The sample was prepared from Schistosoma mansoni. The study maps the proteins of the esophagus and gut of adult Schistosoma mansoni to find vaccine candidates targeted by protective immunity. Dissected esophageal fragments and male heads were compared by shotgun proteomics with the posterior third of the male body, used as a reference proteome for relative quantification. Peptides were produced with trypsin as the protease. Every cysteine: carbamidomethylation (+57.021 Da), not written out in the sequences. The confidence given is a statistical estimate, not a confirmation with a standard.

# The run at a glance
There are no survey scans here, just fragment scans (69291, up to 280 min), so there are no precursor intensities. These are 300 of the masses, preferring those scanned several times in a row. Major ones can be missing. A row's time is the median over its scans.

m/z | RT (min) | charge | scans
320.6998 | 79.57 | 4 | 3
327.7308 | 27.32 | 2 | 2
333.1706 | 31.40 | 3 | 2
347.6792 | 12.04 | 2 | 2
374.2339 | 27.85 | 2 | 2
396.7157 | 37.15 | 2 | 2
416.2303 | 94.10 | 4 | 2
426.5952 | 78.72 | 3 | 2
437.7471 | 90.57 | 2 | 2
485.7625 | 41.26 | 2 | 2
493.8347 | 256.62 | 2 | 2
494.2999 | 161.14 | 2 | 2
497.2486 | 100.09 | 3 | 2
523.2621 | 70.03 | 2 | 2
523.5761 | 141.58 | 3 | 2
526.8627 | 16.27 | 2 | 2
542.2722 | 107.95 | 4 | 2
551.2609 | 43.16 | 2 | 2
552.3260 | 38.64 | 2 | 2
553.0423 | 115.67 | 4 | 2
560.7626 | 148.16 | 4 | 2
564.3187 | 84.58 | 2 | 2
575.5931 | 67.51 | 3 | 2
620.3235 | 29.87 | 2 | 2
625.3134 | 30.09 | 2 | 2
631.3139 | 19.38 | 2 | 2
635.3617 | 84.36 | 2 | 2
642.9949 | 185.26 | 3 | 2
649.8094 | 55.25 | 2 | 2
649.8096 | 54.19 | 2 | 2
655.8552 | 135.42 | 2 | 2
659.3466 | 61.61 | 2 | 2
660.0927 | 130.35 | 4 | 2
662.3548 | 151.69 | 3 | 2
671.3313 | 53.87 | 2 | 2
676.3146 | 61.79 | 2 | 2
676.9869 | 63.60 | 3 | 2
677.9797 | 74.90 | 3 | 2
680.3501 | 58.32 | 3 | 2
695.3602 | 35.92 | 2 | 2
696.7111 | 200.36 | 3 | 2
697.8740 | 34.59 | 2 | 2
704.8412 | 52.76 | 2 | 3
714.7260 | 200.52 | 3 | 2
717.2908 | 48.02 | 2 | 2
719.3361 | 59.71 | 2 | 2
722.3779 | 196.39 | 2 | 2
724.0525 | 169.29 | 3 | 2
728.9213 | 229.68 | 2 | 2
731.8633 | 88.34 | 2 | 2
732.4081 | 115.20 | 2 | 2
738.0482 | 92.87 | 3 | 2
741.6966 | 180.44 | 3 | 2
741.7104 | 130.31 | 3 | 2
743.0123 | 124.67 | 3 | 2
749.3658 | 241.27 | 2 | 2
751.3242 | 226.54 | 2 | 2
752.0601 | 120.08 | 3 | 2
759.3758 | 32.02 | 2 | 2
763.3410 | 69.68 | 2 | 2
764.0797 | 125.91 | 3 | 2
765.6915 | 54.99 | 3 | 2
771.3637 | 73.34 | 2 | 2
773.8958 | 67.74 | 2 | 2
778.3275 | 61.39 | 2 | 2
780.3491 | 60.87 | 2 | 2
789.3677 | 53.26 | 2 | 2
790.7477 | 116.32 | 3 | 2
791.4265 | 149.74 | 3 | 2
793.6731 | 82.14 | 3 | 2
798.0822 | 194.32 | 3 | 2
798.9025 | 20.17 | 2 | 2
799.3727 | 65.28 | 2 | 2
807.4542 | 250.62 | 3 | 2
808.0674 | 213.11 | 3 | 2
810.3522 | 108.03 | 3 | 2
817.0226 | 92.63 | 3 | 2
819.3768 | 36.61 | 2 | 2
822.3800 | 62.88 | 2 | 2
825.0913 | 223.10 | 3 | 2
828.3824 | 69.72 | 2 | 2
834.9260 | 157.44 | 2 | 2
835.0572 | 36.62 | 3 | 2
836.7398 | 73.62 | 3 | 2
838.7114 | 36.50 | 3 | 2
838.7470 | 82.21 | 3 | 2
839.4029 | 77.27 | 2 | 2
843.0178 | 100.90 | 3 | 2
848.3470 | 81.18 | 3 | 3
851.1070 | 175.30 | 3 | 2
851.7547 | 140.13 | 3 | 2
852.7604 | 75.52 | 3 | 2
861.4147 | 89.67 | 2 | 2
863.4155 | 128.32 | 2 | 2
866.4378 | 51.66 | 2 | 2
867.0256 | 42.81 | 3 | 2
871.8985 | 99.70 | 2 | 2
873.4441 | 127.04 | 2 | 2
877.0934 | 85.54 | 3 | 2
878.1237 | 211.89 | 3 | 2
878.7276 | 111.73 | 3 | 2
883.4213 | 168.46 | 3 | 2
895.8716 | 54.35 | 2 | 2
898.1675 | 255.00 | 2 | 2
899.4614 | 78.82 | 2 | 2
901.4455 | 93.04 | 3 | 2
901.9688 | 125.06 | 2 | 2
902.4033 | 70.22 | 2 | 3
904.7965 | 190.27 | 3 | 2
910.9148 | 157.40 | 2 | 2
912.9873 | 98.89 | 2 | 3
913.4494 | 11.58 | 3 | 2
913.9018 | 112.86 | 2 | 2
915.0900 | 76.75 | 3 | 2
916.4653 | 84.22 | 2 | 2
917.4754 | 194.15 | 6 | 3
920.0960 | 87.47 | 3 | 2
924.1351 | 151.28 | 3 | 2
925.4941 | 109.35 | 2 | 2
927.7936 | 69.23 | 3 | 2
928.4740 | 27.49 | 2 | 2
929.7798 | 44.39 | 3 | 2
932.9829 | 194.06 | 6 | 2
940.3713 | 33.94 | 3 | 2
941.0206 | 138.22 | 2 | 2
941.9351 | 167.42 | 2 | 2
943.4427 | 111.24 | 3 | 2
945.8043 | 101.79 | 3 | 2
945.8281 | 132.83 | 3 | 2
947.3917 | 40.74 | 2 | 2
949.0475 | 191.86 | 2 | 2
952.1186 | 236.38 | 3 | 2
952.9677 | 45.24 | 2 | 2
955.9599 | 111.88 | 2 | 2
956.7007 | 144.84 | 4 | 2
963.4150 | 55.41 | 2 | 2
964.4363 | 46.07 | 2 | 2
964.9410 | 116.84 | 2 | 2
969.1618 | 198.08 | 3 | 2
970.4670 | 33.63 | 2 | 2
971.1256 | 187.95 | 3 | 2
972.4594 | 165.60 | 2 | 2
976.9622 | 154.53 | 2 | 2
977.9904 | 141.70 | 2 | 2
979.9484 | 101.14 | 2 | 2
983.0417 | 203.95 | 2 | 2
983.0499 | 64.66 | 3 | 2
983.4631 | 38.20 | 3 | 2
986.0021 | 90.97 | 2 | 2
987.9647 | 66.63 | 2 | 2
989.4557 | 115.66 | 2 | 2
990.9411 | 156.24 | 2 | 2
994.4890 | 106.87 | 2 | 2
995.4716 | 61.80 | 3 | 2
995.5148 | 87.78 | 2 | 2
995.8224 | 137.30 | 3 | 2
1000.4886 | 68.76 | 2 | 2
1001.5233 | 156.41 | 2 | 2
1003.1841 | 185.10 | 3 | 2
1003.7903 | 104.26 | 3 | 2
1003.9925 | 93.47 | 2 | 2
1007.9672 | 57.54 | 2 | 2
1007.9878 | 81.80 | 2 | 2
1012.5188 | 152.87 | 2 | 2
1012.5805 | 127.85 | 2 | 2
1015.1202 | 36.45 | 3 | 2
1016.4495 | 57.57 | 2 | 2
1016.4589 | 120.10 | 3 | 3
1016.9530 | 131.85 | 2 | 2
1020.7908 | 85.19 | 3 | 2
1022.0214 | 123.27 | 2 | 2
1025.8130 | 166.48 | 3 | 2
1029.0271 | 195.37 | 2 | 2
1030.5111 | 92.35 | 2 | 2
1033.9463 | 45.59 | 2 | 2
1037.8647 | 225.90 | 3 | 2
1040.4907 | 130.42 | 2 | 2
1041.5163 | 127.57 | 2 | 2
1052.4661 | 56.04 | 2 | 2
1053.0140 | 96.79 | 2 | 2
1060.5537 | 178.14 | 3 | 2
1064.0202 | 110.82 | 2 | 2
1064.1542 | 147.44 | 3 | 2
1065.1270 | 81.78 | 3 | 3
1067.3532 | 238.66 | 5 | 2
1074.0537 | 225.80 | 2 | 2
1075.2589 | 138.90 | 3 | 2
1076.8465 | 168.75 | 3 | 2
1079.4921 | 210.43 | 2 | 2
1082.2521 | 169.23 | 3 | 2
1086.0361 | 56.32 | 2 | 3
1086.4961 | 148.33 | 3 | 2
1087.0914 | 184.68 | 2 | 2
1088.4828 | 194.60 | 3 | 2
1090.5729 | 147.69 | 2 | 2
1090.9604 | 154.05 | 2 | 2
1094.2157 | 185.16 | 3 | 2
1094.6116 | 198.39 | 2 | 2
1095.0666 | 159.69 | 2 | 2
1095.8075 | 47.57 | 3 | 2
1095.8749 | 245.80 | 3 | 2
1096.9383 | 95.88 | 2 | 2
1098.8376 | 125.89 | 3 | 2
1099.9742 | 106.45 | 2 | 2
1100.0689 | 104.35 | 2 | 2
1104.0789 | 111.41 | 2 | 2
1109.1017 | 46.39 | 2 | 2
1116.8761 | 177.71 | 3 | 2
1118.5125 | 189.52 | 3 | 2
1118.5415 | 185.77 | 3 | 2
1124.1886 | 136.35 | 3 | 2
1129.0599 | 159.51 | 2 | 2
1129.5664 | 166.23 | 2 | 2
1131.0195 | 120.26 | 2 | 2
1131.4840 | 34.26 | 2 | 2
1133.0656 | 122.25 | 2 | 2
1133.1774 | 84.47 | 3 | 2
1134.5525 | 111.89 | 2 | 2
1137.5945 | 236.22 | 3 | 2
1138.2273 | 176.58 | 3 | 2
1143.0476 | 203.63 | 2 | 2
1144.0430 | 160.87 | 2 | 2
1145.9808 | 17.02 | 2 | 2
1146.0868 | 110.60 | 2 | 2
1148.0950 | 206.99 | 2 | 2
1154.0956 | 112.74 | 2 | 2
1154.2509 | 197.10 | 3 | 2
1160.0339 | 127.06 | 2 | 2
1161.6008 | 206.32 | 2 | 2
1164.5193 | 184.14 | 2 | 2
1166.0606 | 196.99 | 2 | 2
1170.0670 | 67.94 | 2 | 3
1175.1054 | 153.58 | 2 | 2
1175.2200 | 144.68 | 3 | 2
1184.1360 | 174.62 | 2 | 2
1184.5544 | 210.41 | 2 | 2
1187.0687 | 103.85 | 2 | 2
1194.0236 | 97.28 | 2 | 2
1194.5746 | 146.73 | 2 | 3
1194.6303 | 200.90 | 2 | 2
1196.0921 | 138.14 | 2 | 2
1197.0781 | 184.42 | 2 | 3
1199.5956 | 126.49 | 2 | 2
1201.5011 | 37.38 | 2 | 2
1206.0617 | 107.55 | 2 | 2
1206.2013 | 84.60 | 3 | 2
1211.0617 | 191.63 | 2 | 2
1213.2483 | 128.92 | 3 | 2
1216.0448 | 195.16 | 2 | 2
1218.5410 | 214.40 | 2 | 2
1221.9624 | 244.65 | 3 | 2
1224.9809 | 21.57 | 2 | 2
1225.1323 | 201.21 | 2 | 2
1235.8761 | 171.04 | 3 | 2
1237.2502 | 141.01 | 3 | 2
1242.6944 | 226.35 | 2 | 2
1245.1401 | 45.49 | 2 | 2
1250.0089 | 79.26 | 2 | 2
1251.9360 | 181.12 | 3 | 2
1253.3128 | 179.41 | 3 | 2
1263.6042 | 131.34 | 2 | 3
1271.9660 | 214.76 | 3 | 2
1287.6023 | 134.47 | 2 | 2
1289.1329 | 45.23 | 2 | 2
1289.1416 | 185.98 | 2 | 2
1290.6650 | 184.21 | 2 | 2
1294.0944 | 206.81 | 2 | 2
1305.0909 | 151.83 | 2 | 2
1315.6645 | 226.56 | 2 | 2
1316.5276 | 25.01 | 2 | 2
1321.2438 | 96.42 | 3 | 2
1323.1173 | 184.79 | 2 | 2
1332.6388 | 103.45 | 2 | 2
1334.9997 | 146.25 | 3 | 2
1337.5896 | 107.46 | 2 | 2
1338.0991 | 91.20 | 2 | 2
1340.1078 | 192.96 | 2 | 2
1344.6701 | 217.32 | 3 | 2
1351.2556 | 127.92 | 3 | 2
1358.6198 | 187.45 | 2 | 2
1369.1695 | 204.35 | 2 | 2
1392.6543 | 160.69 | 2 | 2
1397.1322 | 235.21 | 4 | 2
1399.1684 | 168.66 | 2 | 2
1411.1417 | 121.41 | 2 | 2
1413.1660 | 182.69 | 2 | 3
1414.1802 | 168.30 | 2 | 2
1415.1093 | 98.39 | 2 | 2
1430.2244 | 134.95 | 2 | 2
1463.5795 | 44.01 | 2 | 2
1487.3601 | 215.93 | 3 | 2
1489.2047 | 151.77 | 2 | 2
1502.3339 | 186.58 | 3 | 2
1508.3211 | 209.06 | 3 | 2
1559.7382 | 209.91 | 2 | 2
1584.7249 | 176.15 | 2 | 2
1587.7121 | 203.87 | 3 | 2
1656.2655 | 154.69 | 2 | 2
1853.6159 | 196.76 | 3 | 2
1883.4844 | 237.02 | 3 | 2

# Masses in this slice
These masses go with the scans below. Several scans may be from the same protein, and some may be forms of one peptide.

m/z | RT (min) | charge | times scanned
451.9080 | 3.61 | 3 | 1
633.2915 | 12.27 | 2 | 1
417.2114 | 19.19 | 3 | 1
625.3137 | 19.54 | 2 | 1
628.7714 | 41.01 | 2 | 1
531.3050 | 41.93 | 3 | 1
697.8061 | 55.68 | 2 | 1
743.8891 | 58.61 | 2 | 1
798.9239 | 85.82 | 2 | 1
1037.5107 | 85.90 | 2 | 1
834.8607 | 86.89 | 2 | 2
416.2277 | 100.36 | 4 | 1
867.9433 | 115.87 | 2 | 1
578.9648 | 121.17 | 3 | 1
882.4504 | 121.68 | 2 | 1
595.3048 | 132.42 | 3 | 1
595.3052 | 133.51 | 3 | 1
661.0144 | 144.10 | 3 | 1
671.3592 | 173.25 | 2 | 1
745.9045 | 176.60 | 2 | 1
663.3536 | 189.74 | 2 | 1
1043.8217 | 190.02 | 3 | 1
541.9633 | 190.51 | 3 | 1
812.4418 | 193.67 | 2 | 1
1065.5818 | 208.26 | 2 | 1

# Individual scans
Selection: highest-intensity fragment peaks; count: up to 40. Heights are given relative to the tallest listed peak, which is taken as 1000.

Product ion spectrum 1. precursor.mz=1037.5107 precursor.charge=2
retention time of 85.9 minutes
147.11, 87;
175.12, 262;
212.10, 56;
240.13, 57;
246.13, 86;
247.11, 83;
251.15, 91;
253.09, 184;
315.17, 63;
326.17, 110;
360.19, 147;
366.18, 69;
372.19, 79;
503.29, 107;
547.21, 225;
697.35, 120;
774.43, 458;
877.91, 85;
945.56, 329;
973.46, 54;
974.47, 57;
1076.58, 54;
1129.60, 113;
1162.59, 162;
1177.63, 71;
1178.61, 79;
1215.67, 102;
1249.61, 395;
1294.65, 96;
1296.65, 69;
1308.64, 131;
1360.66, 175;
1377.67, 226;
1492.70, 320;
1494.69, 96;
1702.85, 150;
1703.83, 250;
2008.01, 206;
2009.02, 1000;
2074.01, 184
Call: KENPLDQSSTAEPNFQLR (fairly confident, 90%)
Assigned peaks:
* 175.12 = y1
* 240.13 = b2-18
* 326.17 = PLD internal
* 372.19 = b3
* 697.35 = b6
* 774.43 = y6
* 973.46 = y17^2+
* 1162.59 = y10
* 1249.61 = y11
* 1360.66 = y12-17
* 1377.67 = y12
* 1492.70 = y13
* 1494.69 = b14-17
* 1702.85 = y15
* 2074.01 = prec

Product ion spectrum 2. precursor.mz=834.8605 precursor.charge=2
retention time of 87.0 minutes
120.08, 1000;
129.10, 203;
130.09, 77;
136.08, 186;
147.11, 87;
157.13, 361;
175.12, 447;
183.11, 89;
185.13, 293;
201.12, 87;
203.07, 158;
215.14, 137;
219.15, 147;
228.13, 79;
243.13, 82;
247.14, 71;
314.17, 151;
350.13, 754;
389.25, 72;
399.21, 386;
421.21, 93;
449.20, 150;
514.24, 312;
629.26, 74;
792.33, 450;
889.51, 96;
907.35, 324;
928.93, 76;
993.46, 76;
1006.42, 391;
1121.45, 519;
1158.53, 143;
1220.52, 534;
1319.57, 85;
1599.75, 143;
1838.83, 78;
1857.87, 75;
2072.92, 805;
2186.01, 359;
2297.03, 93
Call: SDFVVDVDYDDSHR (confident, 99%)
Assigned peaks:
* 120.08 = Imm-F
* 136.08 = Imm-Y
* 175.12 = y1
* 203.07 = b2
* 219.15 = FV-28 internal
* 247.14 = FV internal
* 314.17 = VVD internal
* 350.13 = b3
* 399.21 = y3
* 421.21 = a4
* 449.20 = b4
* 514.24 = y4
* 629.26 = y5
* 792.33 = y6
* 907.35 = y7
* 1006.42 = y8
* 1121.45 = y9
* 1220.52 = y10

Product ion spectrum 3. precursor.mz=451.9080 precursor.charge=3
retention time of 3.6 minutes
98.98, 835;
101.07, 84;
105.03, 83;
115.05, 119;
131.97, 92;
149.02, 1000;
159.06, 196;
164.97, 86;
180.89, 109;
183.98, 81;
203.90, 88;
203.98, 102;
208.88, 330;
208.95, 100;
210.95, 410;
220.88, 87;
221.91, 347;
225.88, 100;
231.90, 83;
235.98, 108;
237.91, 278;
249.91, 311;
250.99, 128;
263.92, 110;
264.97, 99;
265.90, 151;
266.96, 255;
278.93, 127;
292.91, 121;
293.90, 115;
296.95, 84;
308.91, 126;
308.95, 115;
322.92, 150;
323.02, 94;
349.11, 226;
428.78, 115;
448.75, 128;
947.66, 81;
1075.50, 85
Call: not identified

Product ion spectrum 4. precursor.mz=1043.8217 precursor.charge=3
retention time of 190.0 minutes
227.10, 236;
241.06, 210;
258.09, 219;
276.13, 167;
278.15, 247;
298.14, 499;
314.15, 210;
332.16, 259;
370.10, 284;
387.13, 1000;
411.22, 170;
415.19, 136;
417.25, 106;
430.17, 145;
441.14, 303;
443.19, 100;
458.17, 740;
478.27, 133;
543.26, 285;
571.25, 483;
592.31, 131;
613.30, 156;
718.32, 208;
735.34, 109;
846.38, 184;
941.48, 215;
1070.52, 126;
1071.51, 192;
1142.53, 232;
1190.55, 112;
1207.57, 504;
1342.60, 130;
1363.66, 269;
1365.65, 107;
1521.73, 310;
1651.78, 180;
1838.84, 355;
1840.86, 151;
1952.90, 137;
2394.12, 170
Call: unknown

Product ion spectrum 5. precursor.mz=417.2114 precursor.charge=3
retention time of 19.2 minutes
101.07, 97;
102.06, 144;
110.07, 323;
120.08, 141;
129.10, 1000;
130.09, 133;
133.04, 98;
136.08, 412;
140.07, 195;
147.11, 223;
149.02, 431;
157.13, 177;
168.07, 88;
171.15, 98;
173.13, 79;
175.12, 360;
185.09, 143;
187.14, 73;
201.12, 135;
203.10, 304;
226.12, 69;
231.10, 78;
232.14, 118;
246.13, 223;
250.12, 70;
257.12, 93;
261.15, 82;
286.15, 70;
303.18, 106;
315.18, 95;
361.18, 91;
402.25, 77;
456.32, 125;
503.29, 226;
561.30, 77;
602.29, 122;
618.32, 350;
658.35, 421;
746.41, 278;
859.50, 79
Call: TECLKDTVQR (confident, 99%)
Assigned peaks:
* 101.07 = Imm-Q
* 102.06 = Imm-E
* 133.04 = Imm-C(cam)
* 175.12 = y1
* 203.10 = a2
* 231.10 = b2
* 286.15 = y2-17
* 303.18 = y2
* 402.25 = y3
* 503.29 = y4
* 618.32 = y5
* 746.41 = y6
* 859.50 = y7

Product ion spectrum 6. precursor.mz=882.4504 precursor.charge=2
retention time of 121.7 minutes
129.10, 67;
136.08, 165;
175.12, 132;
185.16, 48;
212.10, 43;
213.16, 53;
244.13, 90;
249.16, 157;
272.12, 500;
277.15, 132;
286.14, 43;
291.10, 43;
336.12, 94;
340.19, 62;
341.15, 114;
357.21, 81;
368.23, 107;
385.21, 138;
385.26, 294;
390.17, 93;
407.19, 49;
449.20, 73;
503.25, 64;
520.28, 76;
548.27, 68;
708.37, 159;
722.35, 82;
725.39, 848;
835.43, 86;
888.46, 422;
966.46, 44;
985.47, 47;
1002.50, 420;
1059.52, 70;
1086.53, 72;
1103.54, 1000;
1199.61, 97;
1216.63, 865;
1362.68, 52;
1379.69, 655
Call: GDVLYLTNYPNEPIR (confident, 99%)
Assigned peaks:
* 136.08 = Imm-Y
* 175.12 = y1
* 185.16 = VL-28 internal
* 212.10 = PN internal
* 213.16 = VL internal
* 244.13 = a3
* 249.16 = LY-28 internal
* 272.12 = b3
* 277.15 = LY internal
* 340.19 = EPI internal
* 341.15 = PNE internal
* 357.21 = a4
* 368.23 = y3-17
* 385.21 = b4
* 385.26 = y3
* 520.28 = a5
* 548.27 = b5
* 708.37 = y6-17
* 725.39 = y6
* 888.46 = y7
* 985.47 = y8-17
* 1002.50 = y8
* 1086.53 = y9-17
* 1103.54 = y9
* 1199.61 = y10-17
* 1216.63 = y10
* 1362.68 = y11-17
* 1379.69 = y11

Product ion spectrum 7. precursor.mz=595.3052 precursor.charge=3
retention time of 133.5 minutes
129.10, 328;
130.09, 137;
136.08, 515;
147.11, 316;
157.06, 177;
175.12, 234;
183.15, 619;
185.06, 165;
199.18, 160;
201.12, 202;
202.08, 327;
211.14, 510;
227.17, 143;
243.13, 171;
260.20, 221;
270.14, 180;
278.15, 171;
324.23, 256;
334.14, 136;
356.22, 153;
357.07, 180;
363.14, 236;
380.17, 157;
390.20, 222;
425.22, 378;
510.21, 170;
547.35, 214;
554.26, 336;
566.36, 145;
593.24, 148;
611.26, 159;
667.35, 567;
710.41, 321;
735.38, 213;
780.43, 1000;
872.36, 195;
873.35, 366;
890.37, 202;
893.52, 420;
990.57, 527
Call: QNHFTFDIAYTSVLK (fairly confident, 90%)
Assigned peaks:
* 129.10 = y1-18
* 130.09 = y1-17
* 136.08 = Imm-Y
* 147.11 = y1
* 260.20 = y2
* 363.14 = b3-17
* 380.17 = b3
* 510.21 = b4-17
* 547.35 = y5
* 611.26 = b5-17
* 710.41 = y6
* 872.36 = b7-18
* 873.35 = b7-17
* 890.37 = b7

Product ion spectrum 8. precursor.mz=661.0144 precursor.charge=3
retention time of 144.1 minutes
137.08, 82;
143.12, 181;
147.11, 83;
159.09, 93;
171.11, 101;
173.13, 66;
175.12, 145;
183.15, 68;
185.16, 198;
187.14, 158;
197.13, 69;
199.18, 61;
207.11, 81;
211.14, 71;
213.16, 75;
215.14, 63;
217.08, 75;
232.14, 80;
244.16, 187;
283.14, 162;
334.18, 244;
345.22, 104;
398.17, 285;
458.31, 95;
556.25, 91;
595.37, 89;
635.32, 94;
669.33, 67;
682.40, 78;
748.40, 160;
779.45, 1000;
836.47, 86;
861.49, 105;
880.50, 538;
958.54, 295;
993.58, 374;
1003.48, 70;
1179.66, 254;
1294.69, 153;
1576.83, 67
Call: GLYAPGQDWLTPSHLIGR (confident, 99%)
Assigned peaks:
* 143.12 = a2
* 159.09 = Imm-W
* 171.11 = b2
* 175.12 = y1
* 187.14 = LT-28 internal
* 197.13 = LT-18 internal
* 215.14 = LT internal
* 232.14 = y2
* 283.14 = PGQ internal
* 334.18 = b3
* 345.22 = y3
* 398.17 = PGQD internal
* 458.31 = y4
* 595.37 = y5
* 669.33 = b7-18
* 682.40 = y6
* 779.45 = y7
* 880.50 = y8
* 993.58 = y9
* 1179.66 = y10
* 1294.69 = y11
* 1576.83 = y14

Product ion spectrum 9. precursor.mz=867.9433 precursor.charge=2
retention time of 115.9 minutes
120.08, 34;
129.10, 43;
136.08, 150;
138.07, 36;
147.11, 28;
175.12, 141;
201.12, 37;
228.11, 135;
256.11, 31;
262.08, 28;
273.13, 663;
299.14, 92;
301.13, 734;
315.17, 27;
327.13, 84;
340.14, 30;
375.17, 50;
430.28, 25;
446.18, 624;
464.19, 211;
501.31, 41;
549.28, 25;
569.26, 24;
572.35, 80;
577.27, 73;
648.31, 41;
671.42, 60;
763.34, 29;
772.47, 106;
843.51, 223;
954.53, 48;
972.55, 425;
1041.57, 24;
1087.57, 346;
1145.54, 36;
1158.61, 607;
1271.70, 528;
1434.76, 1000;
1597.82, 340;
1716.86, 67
Call: HYYLADEATVAAAIAR (confident, 99%)
Assigned peaks:
* 136.08 = Imm-Y
* 175.12 = y1
* 201.12 = TV internal
* 273.13 = a2
* 299.14 = YY-28 internal
* 301.13 = b2
* 327.13 = YY internal
* 430.28 = y4
* 446.18 = b3-18
* 464.19 = b3
* 501.31 = y5
* 549.28 = a4
* 572.35 = y6
* 577.27 = b4
* 648.31 = b5
* 671.42 = y7
* 763.34 = b6
* 772.47 = y8
* 843.51 = y9
* 954.53 = y10-18
* 972.55 = y10
* 1087.57 = y11
* 1158.61 = y12
* 1271.70 = y13
* 1434.76 = y14
* 1597.82 = y15

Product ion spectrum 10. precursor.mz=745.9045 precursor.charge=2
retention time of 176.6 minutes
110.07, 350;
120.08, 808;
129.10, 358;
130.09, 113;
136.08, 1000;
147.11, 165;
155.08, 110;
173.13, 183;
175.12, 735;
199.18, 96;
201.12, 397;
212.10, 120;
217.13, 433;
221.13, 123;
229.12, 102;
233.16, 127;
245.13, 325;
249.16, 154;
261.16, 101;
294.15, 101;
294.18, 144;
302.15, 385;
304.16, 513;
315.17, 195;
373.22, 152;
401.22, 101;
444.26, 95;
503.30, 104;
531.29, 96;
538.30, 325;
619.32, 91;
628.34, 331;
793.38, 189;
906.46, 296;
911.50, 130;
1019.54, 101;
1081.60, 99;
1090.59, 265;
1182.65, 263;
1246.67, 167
Call: PFGVALLFAGVDER (fairly confident, 90%)
Assigned peaks:
* 120.08 = Imm-F
* 175.12 = y1
* 217.13 = a2
* 233.16 = LF-28 internal
* 245.13 = b2
* 261.16 = LF internal
* 302.15 = b3
* 304.16 = y2
* 373.22 = a4
* 401.22 = b4
* 793.38 = y7
* 906.46 = y8
* 1019.54 = y9
* 1090.59 = y10
* 1246.67 = y12

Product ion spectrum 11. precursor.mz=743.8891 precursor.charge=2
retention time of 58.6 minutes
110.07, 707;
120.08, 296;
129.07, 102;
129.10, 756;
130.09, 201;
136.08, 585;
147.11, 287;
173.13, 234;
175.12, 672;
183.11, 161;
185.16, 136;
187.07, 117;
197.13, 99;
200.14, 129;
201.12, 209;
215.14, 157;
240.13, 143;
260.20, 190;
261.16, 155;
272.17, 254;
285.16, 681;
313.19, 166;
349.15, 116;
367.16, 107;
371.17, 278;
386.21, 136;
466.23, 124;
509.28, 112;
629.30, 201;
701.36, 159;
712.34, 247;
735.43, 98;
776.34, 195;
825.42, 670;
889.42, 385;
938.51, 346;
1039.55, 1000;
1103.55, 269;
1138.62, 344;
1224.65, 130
Call: VGQVTIIM[Oxidation]NENPR (confident, 99%)
Assigned peaks:
* 129.10 = a2
* 175.12 = y1
* 272.17 = y2
* 285.16 = b3
* 386.21 = y3
* 629.30 = y5
* 712.34 = y6-64
* 776.34 = y6
* 825.42 = y7-64
* 889.42 = y7
* 938.51 = y8-64
* 1039.55 = y9-64
* 1103.55 = y9
* 1138.62 = y10-64

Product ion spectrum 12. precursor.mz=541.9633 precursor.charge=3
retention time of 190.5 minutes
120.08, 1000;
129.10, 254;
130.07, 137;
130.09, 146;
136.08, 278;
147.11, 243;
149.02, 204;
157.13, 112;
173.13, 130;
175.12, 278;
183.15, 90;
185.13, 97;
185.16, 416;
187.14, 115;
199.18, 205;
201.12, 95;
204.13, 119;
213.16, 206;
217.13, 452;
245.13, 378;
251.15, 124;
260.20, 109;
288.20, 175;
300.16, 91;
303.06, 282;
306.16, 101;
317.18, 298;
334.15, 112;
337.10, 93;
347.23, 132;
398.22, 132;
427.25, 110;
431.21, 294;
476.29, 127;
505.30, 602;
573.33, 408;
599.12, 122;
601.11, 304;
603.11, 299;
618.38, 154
Call: VLPFWFDTISASIK (fairly confident, 90%)
Assigned peaks:
* 120.08 = Imm-F
* 129.10 = y1-18
* 130.09 = y1-17
* 147.11 = y1
* 185.16 = a2
* 201.12 = y4-17^2+
* 213.16 = b2
* 260.20 = y2
* 347.23 = y3
* 431.21 = PFW internal
* 505.30 = y5
* 618.38 = y6

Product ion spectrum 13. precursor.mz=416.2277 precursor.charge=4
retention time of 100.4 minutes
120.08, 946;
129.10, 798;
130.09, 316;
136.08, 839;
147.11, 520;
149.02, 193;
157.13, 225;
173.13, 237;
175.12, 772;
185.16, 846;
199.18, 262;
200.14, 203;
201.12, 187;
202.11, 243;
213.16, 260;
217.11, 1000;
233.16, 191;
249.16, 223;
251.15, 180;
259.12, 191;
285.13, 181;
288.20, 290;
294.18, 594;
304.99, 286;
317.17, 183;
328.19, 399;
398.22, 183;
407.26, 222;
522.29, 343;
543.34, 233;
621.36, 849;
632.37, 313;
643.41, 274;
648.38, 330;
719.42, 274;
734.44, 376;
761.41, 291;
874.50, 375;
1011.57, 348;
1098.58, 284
Call: KAAEETIRM[Oxidation]ENILK (tentative, 40%); or TLKVHEYSAMELLK (doubtful, 10%)
Assigned peaks for the leading candidate:
* 129.10 = y1-18
* 130.09 = y1-17
* 147.11 = y1
* 200.14 = b2

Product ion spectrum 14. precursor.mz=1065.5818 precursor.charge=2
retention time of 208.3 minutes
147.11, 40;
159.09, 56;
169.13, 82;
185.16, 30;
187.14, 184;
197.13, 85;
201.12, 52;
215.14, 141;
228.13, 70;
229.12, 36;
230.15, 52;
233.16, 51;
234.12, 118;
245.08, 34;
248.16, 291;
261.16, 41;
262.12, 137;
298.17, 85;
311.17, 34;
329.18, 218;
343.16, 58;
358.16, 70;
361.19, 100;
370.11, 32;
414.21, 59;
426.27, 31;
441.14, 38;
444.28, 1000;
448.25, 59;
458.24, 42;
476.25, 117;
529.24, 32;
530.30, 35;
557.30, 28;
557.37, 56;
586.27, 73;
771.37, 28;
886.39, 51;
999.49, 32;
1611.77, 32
Call: TLNFVLDELDLNWIPVTK (fairly confident, 90%)
Assigned peaks:
* 147.11 = y1
* 159.09 = Imm-W
* 187.14 = a2
* 197.13 = b2-18
* 201.12 = VT internal
* 215.14 = b2
* 228.13 = LN internal
* 229.12 = LD internal
* 230.15 = y2-18
* 234.12 = NF-28 internal
* 245.08 = DE internal
* 248.16 = y2
* 262.12 = NF internal
* 298.17 = PVT internal
* 311.17 = b3-18
* 329.18 = b3
* 343.16 = DLN internal
* 358.16 = LDE internal
* 361.19 = NFV internal
* 414.21 = LNW internal
* 426.27 = y4-18
* 444.28 = y4
* 448.25 = a4
* 458.24 = b4-18
* 476.25 = b4
* 529.24 = DLNW internal
* 557.37 = y5

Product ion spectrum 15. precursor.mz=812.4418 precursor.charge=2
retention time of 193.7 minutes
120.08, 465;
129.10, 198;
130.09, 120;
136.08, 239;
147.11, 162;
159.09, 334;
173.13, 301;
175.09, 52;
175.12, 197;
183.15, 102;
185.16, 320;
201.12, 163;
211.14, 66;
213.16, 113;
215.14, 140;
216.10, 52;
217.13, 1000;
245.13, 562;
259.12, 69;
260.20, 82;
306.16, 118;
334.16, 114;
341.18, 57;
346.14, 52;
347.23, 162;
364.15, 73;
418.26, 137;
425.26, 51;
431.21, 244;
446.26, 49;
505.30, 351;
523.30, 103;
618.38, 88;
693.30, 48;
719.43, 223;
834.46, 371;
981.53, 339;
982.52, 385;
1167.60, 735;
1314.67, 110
The same neutral mass as scan 12, at another charge, but 3 min later. Recurring here: scan 12's b2, y1, y2, y3, y5 and y6.
Call: VLPFWFDTISASIK (confident, 99%)
Assigned peaks:
* 120.08 = Imm-F
* 129.10 = y1-18
* 130.09 = y1-17
* 147.11 = y1
* 159.09 = Imm-W
* 173.13 = IS-28 internal
* 183.15 = LP-28 internal
* 185.16 = a2
* 201.12 = IS internal
* 211.14 = LP internal
* 213.16 = b2
* 215.14 = TI internal
* 217.13 = PF-28 internal
* 245.13 = PF internal
* 260.20 = y2
* 306.16 = FW-28 internal
* 334.16 = FW internal
* 346.14 = FDT-18 internal
* 347.23 = y3
* 364.15 = FDT internal
* 418.26 = y4
* 431.21 = PFW internal
* 505.30 = y5
* 618.38 = y6
* 693.30 = PFWFD internal
* 719.43 = y7
* 834.46 = y8
* 981.53 = y9
* 1167.60 = y10
* 1314.67 = y11

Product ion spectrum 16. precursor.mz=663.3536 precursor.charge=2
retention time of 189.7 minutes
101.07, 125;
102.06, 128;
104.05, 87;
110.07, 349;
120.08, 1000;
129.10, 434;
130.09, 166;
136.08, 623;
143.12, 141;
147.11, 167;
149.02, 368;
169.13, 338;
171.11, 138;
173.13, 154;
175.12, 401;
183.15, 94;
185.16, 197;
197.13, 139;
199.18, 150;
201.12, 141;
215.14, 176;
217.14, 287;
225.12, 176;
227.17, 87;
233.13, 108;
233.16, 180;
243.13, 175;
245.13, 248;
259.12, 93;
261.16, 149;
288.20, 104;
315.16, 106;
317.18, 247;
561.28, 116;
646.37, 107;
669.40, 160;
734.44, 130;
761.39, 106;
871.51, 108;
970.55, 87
Call: LMIFIFGWGNK (fairly confident, 90%)
Assigned peaks:
* 104.05 = Imm-M
* 120.08 = Imm-F
* 129.10 = y1-18
* 130.09 = y1-17
* 147.11 = y1
* 217.14 = a2
* 245.13 = b2
* 261.16 = y2
* 561.28 = y5

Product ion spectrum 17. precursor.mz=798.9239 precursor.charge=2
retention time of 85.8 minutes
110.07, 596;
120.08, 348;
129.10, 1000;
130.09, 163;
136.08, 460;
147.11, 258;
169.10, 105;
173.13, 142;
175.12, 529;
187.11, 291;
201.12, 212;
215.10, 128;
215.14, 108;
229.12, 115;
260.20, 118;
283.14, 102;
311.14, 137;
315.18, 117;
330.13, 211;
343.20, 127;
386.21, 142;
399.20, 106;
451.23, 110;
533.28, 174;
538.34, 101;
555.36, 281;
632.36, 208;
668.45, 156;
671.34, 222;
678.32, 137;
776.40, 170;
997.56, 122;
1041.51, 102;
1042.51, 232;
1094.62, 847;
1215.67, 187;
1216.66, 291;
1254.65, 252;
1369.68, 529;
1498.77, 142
Call: VKDCPAEEIPLGLR (confident, 98%)
Assigned peaks:
* 175.12 = y1
* 330.13 = AEE internal
* 343.20 = b3
* 538.34 = y5-17
* 555.36 = y5
* 668.45 = y6
* 997.56 = y9
* 1094.62 = y10
* 1254.65 = y11
* 1369.68 = y12

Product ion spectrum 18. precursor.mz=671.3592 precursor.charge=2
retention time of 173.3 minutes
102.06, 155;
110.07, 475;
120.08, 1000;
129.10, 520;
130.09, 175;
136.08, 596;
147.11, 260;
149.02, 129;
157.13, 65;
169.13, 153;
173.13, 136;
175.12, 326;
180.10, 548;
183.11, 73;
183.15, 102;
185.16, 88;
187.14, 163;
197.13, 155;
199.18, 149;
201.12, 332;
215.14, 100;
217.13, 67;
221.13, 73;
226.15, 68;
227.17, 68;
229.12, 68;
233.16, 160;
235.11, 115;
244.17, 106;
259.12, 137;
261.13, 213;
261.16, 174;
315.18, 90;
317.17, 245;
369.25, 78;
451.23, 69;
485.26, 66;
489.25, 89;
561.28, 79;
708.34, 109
Compared with scan 16, the neutral mass is about 16.01 Da heavier. Recurring here: that scan's y1, y2 and y5.
Call: LM[Oxidation]IFIFGWGNK (fairly confident, 90%)
Assigned peaks:
* 120.08 = Imm-F
* 129.10 = y1-18
* 130.09 = y1-17
* 147.11 = y1
* 197.13 = b2-64
* 261.13 = b2
* 261.16 = y2
* 561.28 = y5
* 708.34 = y6

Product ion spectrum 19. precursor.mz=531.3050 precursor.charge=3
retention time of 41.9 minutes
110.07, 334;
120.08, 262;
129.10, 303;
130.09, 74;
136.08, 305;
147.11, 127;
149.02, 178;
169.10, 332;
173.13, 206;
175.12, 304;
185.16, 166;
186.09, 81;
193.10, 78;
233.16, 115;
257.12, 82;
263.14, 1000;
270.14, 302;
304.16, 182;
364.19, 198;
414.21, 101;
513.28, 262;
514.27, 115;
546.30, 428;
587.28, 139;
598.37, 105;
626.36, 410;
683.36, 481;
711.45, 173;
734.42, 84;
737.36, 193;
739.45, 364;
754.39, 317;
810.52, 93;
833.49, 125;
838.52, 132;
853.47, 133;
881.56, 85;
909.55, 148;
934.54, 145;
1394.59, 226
Call: REQVLIVAHGNSLR (confident, 99%)
Assigned peaks:
* 110.07 = Imm-H
* 175.12 = y1
* 414.21 = b3
* 513.28 = b4
* 546.30 = y5
* 598.37 = a5
* 626.36 = b5
* 683.36 = y6
* 711.45 = a6
* 739.45 = b6
* 754.39 = y7
* 810.52 = a7
* 838.52 = b7
* 853.47 = y8
* 881.56 = a8
* 909.55 = b8

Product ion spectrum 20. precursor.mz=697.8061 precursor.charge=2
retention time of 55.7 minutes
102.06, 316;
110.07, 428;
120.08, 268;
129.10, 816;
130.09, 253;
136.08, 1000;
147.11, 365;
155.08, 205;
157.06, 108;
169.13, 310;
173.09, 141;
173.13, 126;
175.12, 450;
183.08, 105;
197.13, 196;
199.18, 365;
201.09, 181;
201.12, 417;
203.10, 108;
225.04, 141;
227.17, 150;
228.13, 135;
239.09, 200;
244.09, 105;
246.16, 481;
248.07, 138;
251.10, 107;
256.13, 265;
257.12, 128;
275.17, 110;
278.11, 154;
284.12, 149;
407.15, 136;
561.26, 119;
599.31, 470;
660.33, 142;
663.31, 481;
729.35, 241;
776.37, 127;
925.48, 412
Call: TEDCIVNCVER (tentative, 60%)
Assigned peaks:
* 102.06 = Imm-E
* 175.12 = y1
* 203.10 = a2
* 776.37 = y6

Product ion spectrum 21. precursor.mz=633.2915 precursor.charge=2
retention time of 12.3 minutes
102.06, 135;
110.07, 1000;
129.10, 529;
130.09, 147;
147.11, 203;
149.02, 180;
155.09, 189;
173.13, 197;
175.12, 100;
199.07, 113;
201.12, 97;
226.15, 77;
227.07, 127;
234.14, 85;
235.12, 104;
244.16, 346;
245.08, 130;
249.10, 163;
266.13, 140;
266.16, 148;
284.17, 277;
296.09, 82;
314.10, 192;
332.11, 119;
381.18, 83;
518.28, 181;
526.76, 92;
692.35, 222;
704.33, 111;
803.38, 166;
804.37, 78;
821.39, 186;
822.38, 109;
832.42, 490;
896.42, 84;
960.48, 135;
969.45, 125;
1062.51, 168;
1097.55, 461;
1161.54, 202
Call: EDSLESSPHHK (confident, 99%)
Assigned peaks:
* 102.06 = a1
* 110.07 = Imm-H
* 129.10 = y1-18
* 130.09 = y1-17
* 147.11 = y1
* 173.13 = SL-28 internal
* 201.12 = SL internal
* 227.07 = b2-18
* 235.12 = PH internal
* 245.08 = b2
* 266.16 = y2-18
* 284.17 = y2
* 314.10 = b3-18
* 332.11 = b3
* 518.28 = y4
* 692.35 = y6
* 803.38 = y7-18
* 804.37 = y7-17
* 821.39 = y7

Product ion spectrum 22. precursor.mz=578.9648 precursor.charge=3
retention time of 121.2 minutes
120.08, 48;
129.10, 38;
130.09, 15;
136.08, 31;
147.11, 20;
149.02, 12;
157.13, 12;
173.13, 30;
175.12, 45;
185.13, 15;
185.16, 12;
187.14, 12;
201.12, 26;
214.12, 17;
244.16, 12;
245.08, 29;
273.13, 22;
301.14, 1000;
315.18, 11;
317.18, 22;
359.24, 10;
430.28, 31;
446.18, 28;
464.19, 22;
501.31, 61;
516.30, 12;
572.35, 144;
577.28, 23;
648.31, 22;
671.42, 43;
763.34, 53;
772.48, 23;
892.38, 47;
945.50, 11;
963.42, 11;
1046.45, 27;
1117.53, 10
The same neutral mass as scan 9, at another charge, but 5 min later. Shared peaks include scan 9's b4, b5, b6, y1, y4, y5, y6 and y7.
Call: HYYLADEATVAAAIAR (confident, 99%)
Assigned peaks:
* 136.08 = Imm-Y
* 175.12 = y1
* 214.12 = AAA internal
* 273.13 = a2
* 359.24 = y3
* 430.28 = y4
* 446.18 = b3-18
* 464.19 = b3
* 501.31 = y5
* 572.35 = y6
* 577.28 = b4
* 648.31 = b5
* 671.42 = y7
* 763.34 = b6
* 892.38 = b7
* 963.42 = b8
* 1046.45 = b9-18

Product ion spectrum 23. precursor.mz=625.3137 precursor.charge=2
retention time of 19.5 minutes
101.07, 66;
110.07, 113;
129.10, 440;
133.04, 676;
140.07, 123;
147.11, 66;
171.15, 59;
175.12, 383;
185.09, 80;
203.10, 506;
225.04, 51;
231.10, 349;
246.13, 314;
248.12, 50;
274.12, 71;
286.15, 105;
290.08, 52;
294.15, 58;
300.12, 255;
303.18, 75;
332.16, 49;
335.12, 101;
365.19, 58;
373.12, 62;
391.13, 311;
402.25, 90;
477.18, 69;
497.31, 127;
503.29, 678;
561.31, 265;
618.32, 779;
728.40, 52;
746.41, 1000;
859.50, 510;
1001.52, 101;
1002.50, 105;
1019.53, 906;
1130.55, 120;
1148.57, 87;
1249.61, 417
Same neutral mass as scan 5, in a different charge state and at about the same time. Recurring here: that scan's b2, y1, y2, y3, y4, y5, y6 and y7.
Call: TECLKDTVQR (confident, 99%)
Assigned peaks:
* 101.07 = Imm-Q
* 133.04 = Imm-C(cam)
* 175.12 = y1
* 203.10 = a2
* 231.10 = b2
* 246.13 = CL-28 internal
* 274.12 = CL internal
* 286.15 = y2-17
* 290.08 = EC internal
* 303.18 = y2
* 373.12 = b3-18
* 391.13 = b3
* 402.25 = y3
* 503.29 = y4
* 618.32 = y5
* 728.40 = y6-18
* 746.41 = y6
* 859.50 = y7
* 1001.52 = y8-18
* 1002.50 = y8-17
* 1019.53 = y8
* 1130.55 = y9-18
* 1148.57 = y9

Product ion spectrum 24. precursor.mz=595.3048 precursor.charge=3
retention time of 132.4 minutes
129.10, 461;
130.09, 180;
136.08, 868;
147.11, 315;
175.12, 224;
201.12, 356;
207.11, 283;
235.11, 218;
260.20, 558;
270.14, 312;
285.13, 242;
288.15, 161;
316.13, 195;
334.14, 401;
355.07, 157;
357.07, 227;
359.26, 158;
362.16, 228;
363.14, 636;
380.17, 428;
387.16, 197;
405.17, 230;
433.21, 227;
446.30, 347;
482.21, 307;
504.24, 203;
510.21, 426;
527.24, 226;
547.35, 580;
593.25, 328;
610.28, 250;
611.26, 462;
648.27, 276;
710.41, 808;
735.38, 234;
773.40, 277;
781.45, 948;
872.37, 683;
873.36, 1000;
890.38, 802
The same precursor as scan 7. Recurring here: scan 7's b3, b7, y1, y2, y5 and y6.
Call: QNHFTFDIAYTSVLK (confident, 99%)
Assigned peaks:
* 129.10 = y1-18
* 130.09 = y1-17
* 136.08 = Imm-Y
* 147.11 = y1
* 207.11 = AY-28 internal
* 235.11 = AY internal
* 260.20 = y2
* 270.14 = TSV-18 internal
* 285.13 = HF internal
* 288.15 = TSV internal
* 359.26 = y3
* 362.16 = b3-18
* 363.14 = b3-17
* 380.17 = b3
* 446.30 = y4
* 510.21 = b4-17
* 527.24 = b4
* 547.35 = y5
* 610.28 = b5-18
* 611.26 = b5-17
* 710.41 = y6
* 781.45 = y7
* 872.37 = b7-18
* 873.36 = b7-17
* 890.38 = b7

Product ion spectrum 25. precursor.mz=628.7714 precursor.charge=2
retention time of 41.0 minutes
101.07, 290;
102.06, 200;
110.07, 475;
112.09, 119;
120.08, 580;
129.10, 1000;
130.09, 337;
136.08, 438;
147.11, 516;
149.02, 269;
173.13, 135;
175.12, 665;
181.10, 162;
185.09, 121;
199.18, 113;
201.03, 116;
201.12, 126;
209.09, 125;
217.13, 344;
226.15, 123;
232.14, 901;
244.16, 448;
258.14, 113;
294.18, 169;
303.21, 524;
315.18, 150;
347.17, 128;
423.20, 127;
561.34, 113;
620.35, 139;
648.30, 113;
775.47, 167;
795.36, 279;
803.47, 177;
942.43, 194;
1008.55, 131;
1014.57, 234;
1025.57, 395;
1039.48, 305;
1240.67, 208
Call: GCPFFDDDKR (confident, 99%)
Assigned peaks:
* 112.09 = Imm-R-17
* 120.08 = Imm-F
* 175.12 = y1
* 303.21 = y2
* 648.30 = y5
* 795.36 = y6
* 942.43 = y7
* 1039.48 = y8

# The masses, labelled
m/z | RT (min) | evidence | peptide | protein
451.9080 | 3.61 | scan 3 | unlabelled | -
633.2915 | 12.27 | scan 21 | EDSLESSPHHK | Putative endoplasmic reticulum oxidoreductin 1 (ERO1) (A0A3Q0KKU1)
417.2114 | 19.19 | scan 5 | TECLKDTVQR | Smp_096760
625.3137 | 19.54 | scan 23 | TECLKDTVQR | Smp_096760
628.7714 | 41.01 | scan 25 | GCPFFDDDKR | Putative endoplasmic reticulum oxidoreductin 1 (ERO1) (A0A3Q0KKU1)
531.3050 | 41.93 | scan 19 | REQVLIVAHGNSLR | Smp_096760
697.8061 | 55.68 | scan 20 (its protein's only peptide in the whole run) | TEDCIVNCVER (uncertain) | Mitochondrial import inner membrane translocase subunit (A0A146MIV7), if the peptide is right (rests on one peptide)
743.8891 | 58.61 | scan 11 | VGQVTIIM[Oxidation]NENPR | Signal peptidase complex catalytic subunit SEC11 (G4VN62)
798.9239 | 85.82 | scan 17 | VKDCPAEEIPLGLR | Putative endoplasmic reticulum oxidoreductin 1 (ERO1) (A0A3Q0KKU1)
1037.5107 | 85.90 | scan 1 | KENPLDQSSTAEPNFQLR | Putative endoplasmic reticulum oxidoreductin 1 (ERO1) (A0A3Q0KKU1)
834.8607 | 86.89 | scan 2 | SDFVVDVDYDDSHR | Aquaporin-9 (A0A5K4F7U6)
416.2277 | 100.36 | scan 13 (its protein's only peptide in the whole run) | KAAEETIRM[Oxidation]ENILK (only a guess) | Spliceosome-associated protein CWC15 homolog (G4LVC1), if the peptide is right (rests on one peptide)
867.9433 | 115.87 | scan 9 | HYYLADEATVAAAIAR | Smp_096760
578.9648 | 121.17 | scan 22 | HYYLADEATVAAAIAR | Smp_096760
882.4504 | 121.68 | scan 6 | GDVLYLTNYPNEPIR | Signal peptidase complex catalytic subunit SEC11 (G4VN62)
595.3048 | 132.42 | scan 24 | QNHFTFDIAYTSVLK | Smp_096760
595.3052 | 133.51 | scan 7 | QNHFTFDIAYTSVLK | Smp_096760
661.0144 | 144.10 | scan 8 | GLYAPGQDWLTPSHLIGR | Signal peptidase complex catalytic subunit SEC11 (G4VN62)
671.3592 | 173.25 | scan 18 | LM[Oxidation]IFIFGWGNK | Aquaporin-9 (A0A5K4F7U6)
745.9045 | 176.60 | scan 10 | PFGVALLFAGVDER | Proteasome subunit alpha type (A0A3Q0KE53)
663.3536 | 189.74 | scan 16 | LMIFIFGWGNK | Aquaporin-9 (A0A5K4F7U6)
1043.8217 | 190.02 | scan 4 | unlabelled | -
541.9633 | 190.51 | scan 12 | VLPFWFDTISASIK | Smp_096760
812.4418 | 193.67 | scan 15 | VLPFWFDTISASIK | Smp_096760
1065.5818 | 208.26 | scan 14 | TLNFVLDELDLNWIPVTK | Smp_096760

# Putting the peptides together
- Scans 1, 17, 21 and 25: 4 peptides of Putative endoplasmic reticulum oxidoreductin 1 (ERO1) (A0A3Q0KKU1). These scans cover residues 77-86, 94-118 and 415-432 of its 473 residues.
- Scans 2, 16 and 18: 2 peptides of Aquaporin-9 (A0A5K4F7U6). These scans cover residues 231-241 and 280-293 of its 304 residues.
- Scans 5, 7, 9, 12, 14, 15, 19, 22, 23 and 24: 6 peptides of 2,3-bisphosphoglycerate-dependent phosphoglycerate mutase (Smp_096760, G4VJD5). These scans cover residues 47-61, 66-83, 151-174, 176-189 and 227-242 of its 250 residues.
- Scans 6, 8 and 11: 3 peptides of Signal peptidase complex catalytic subunit SEC11 (G4VN62). These scans cover residues 66-80, 126-143 and 151-163 of its 183 residues.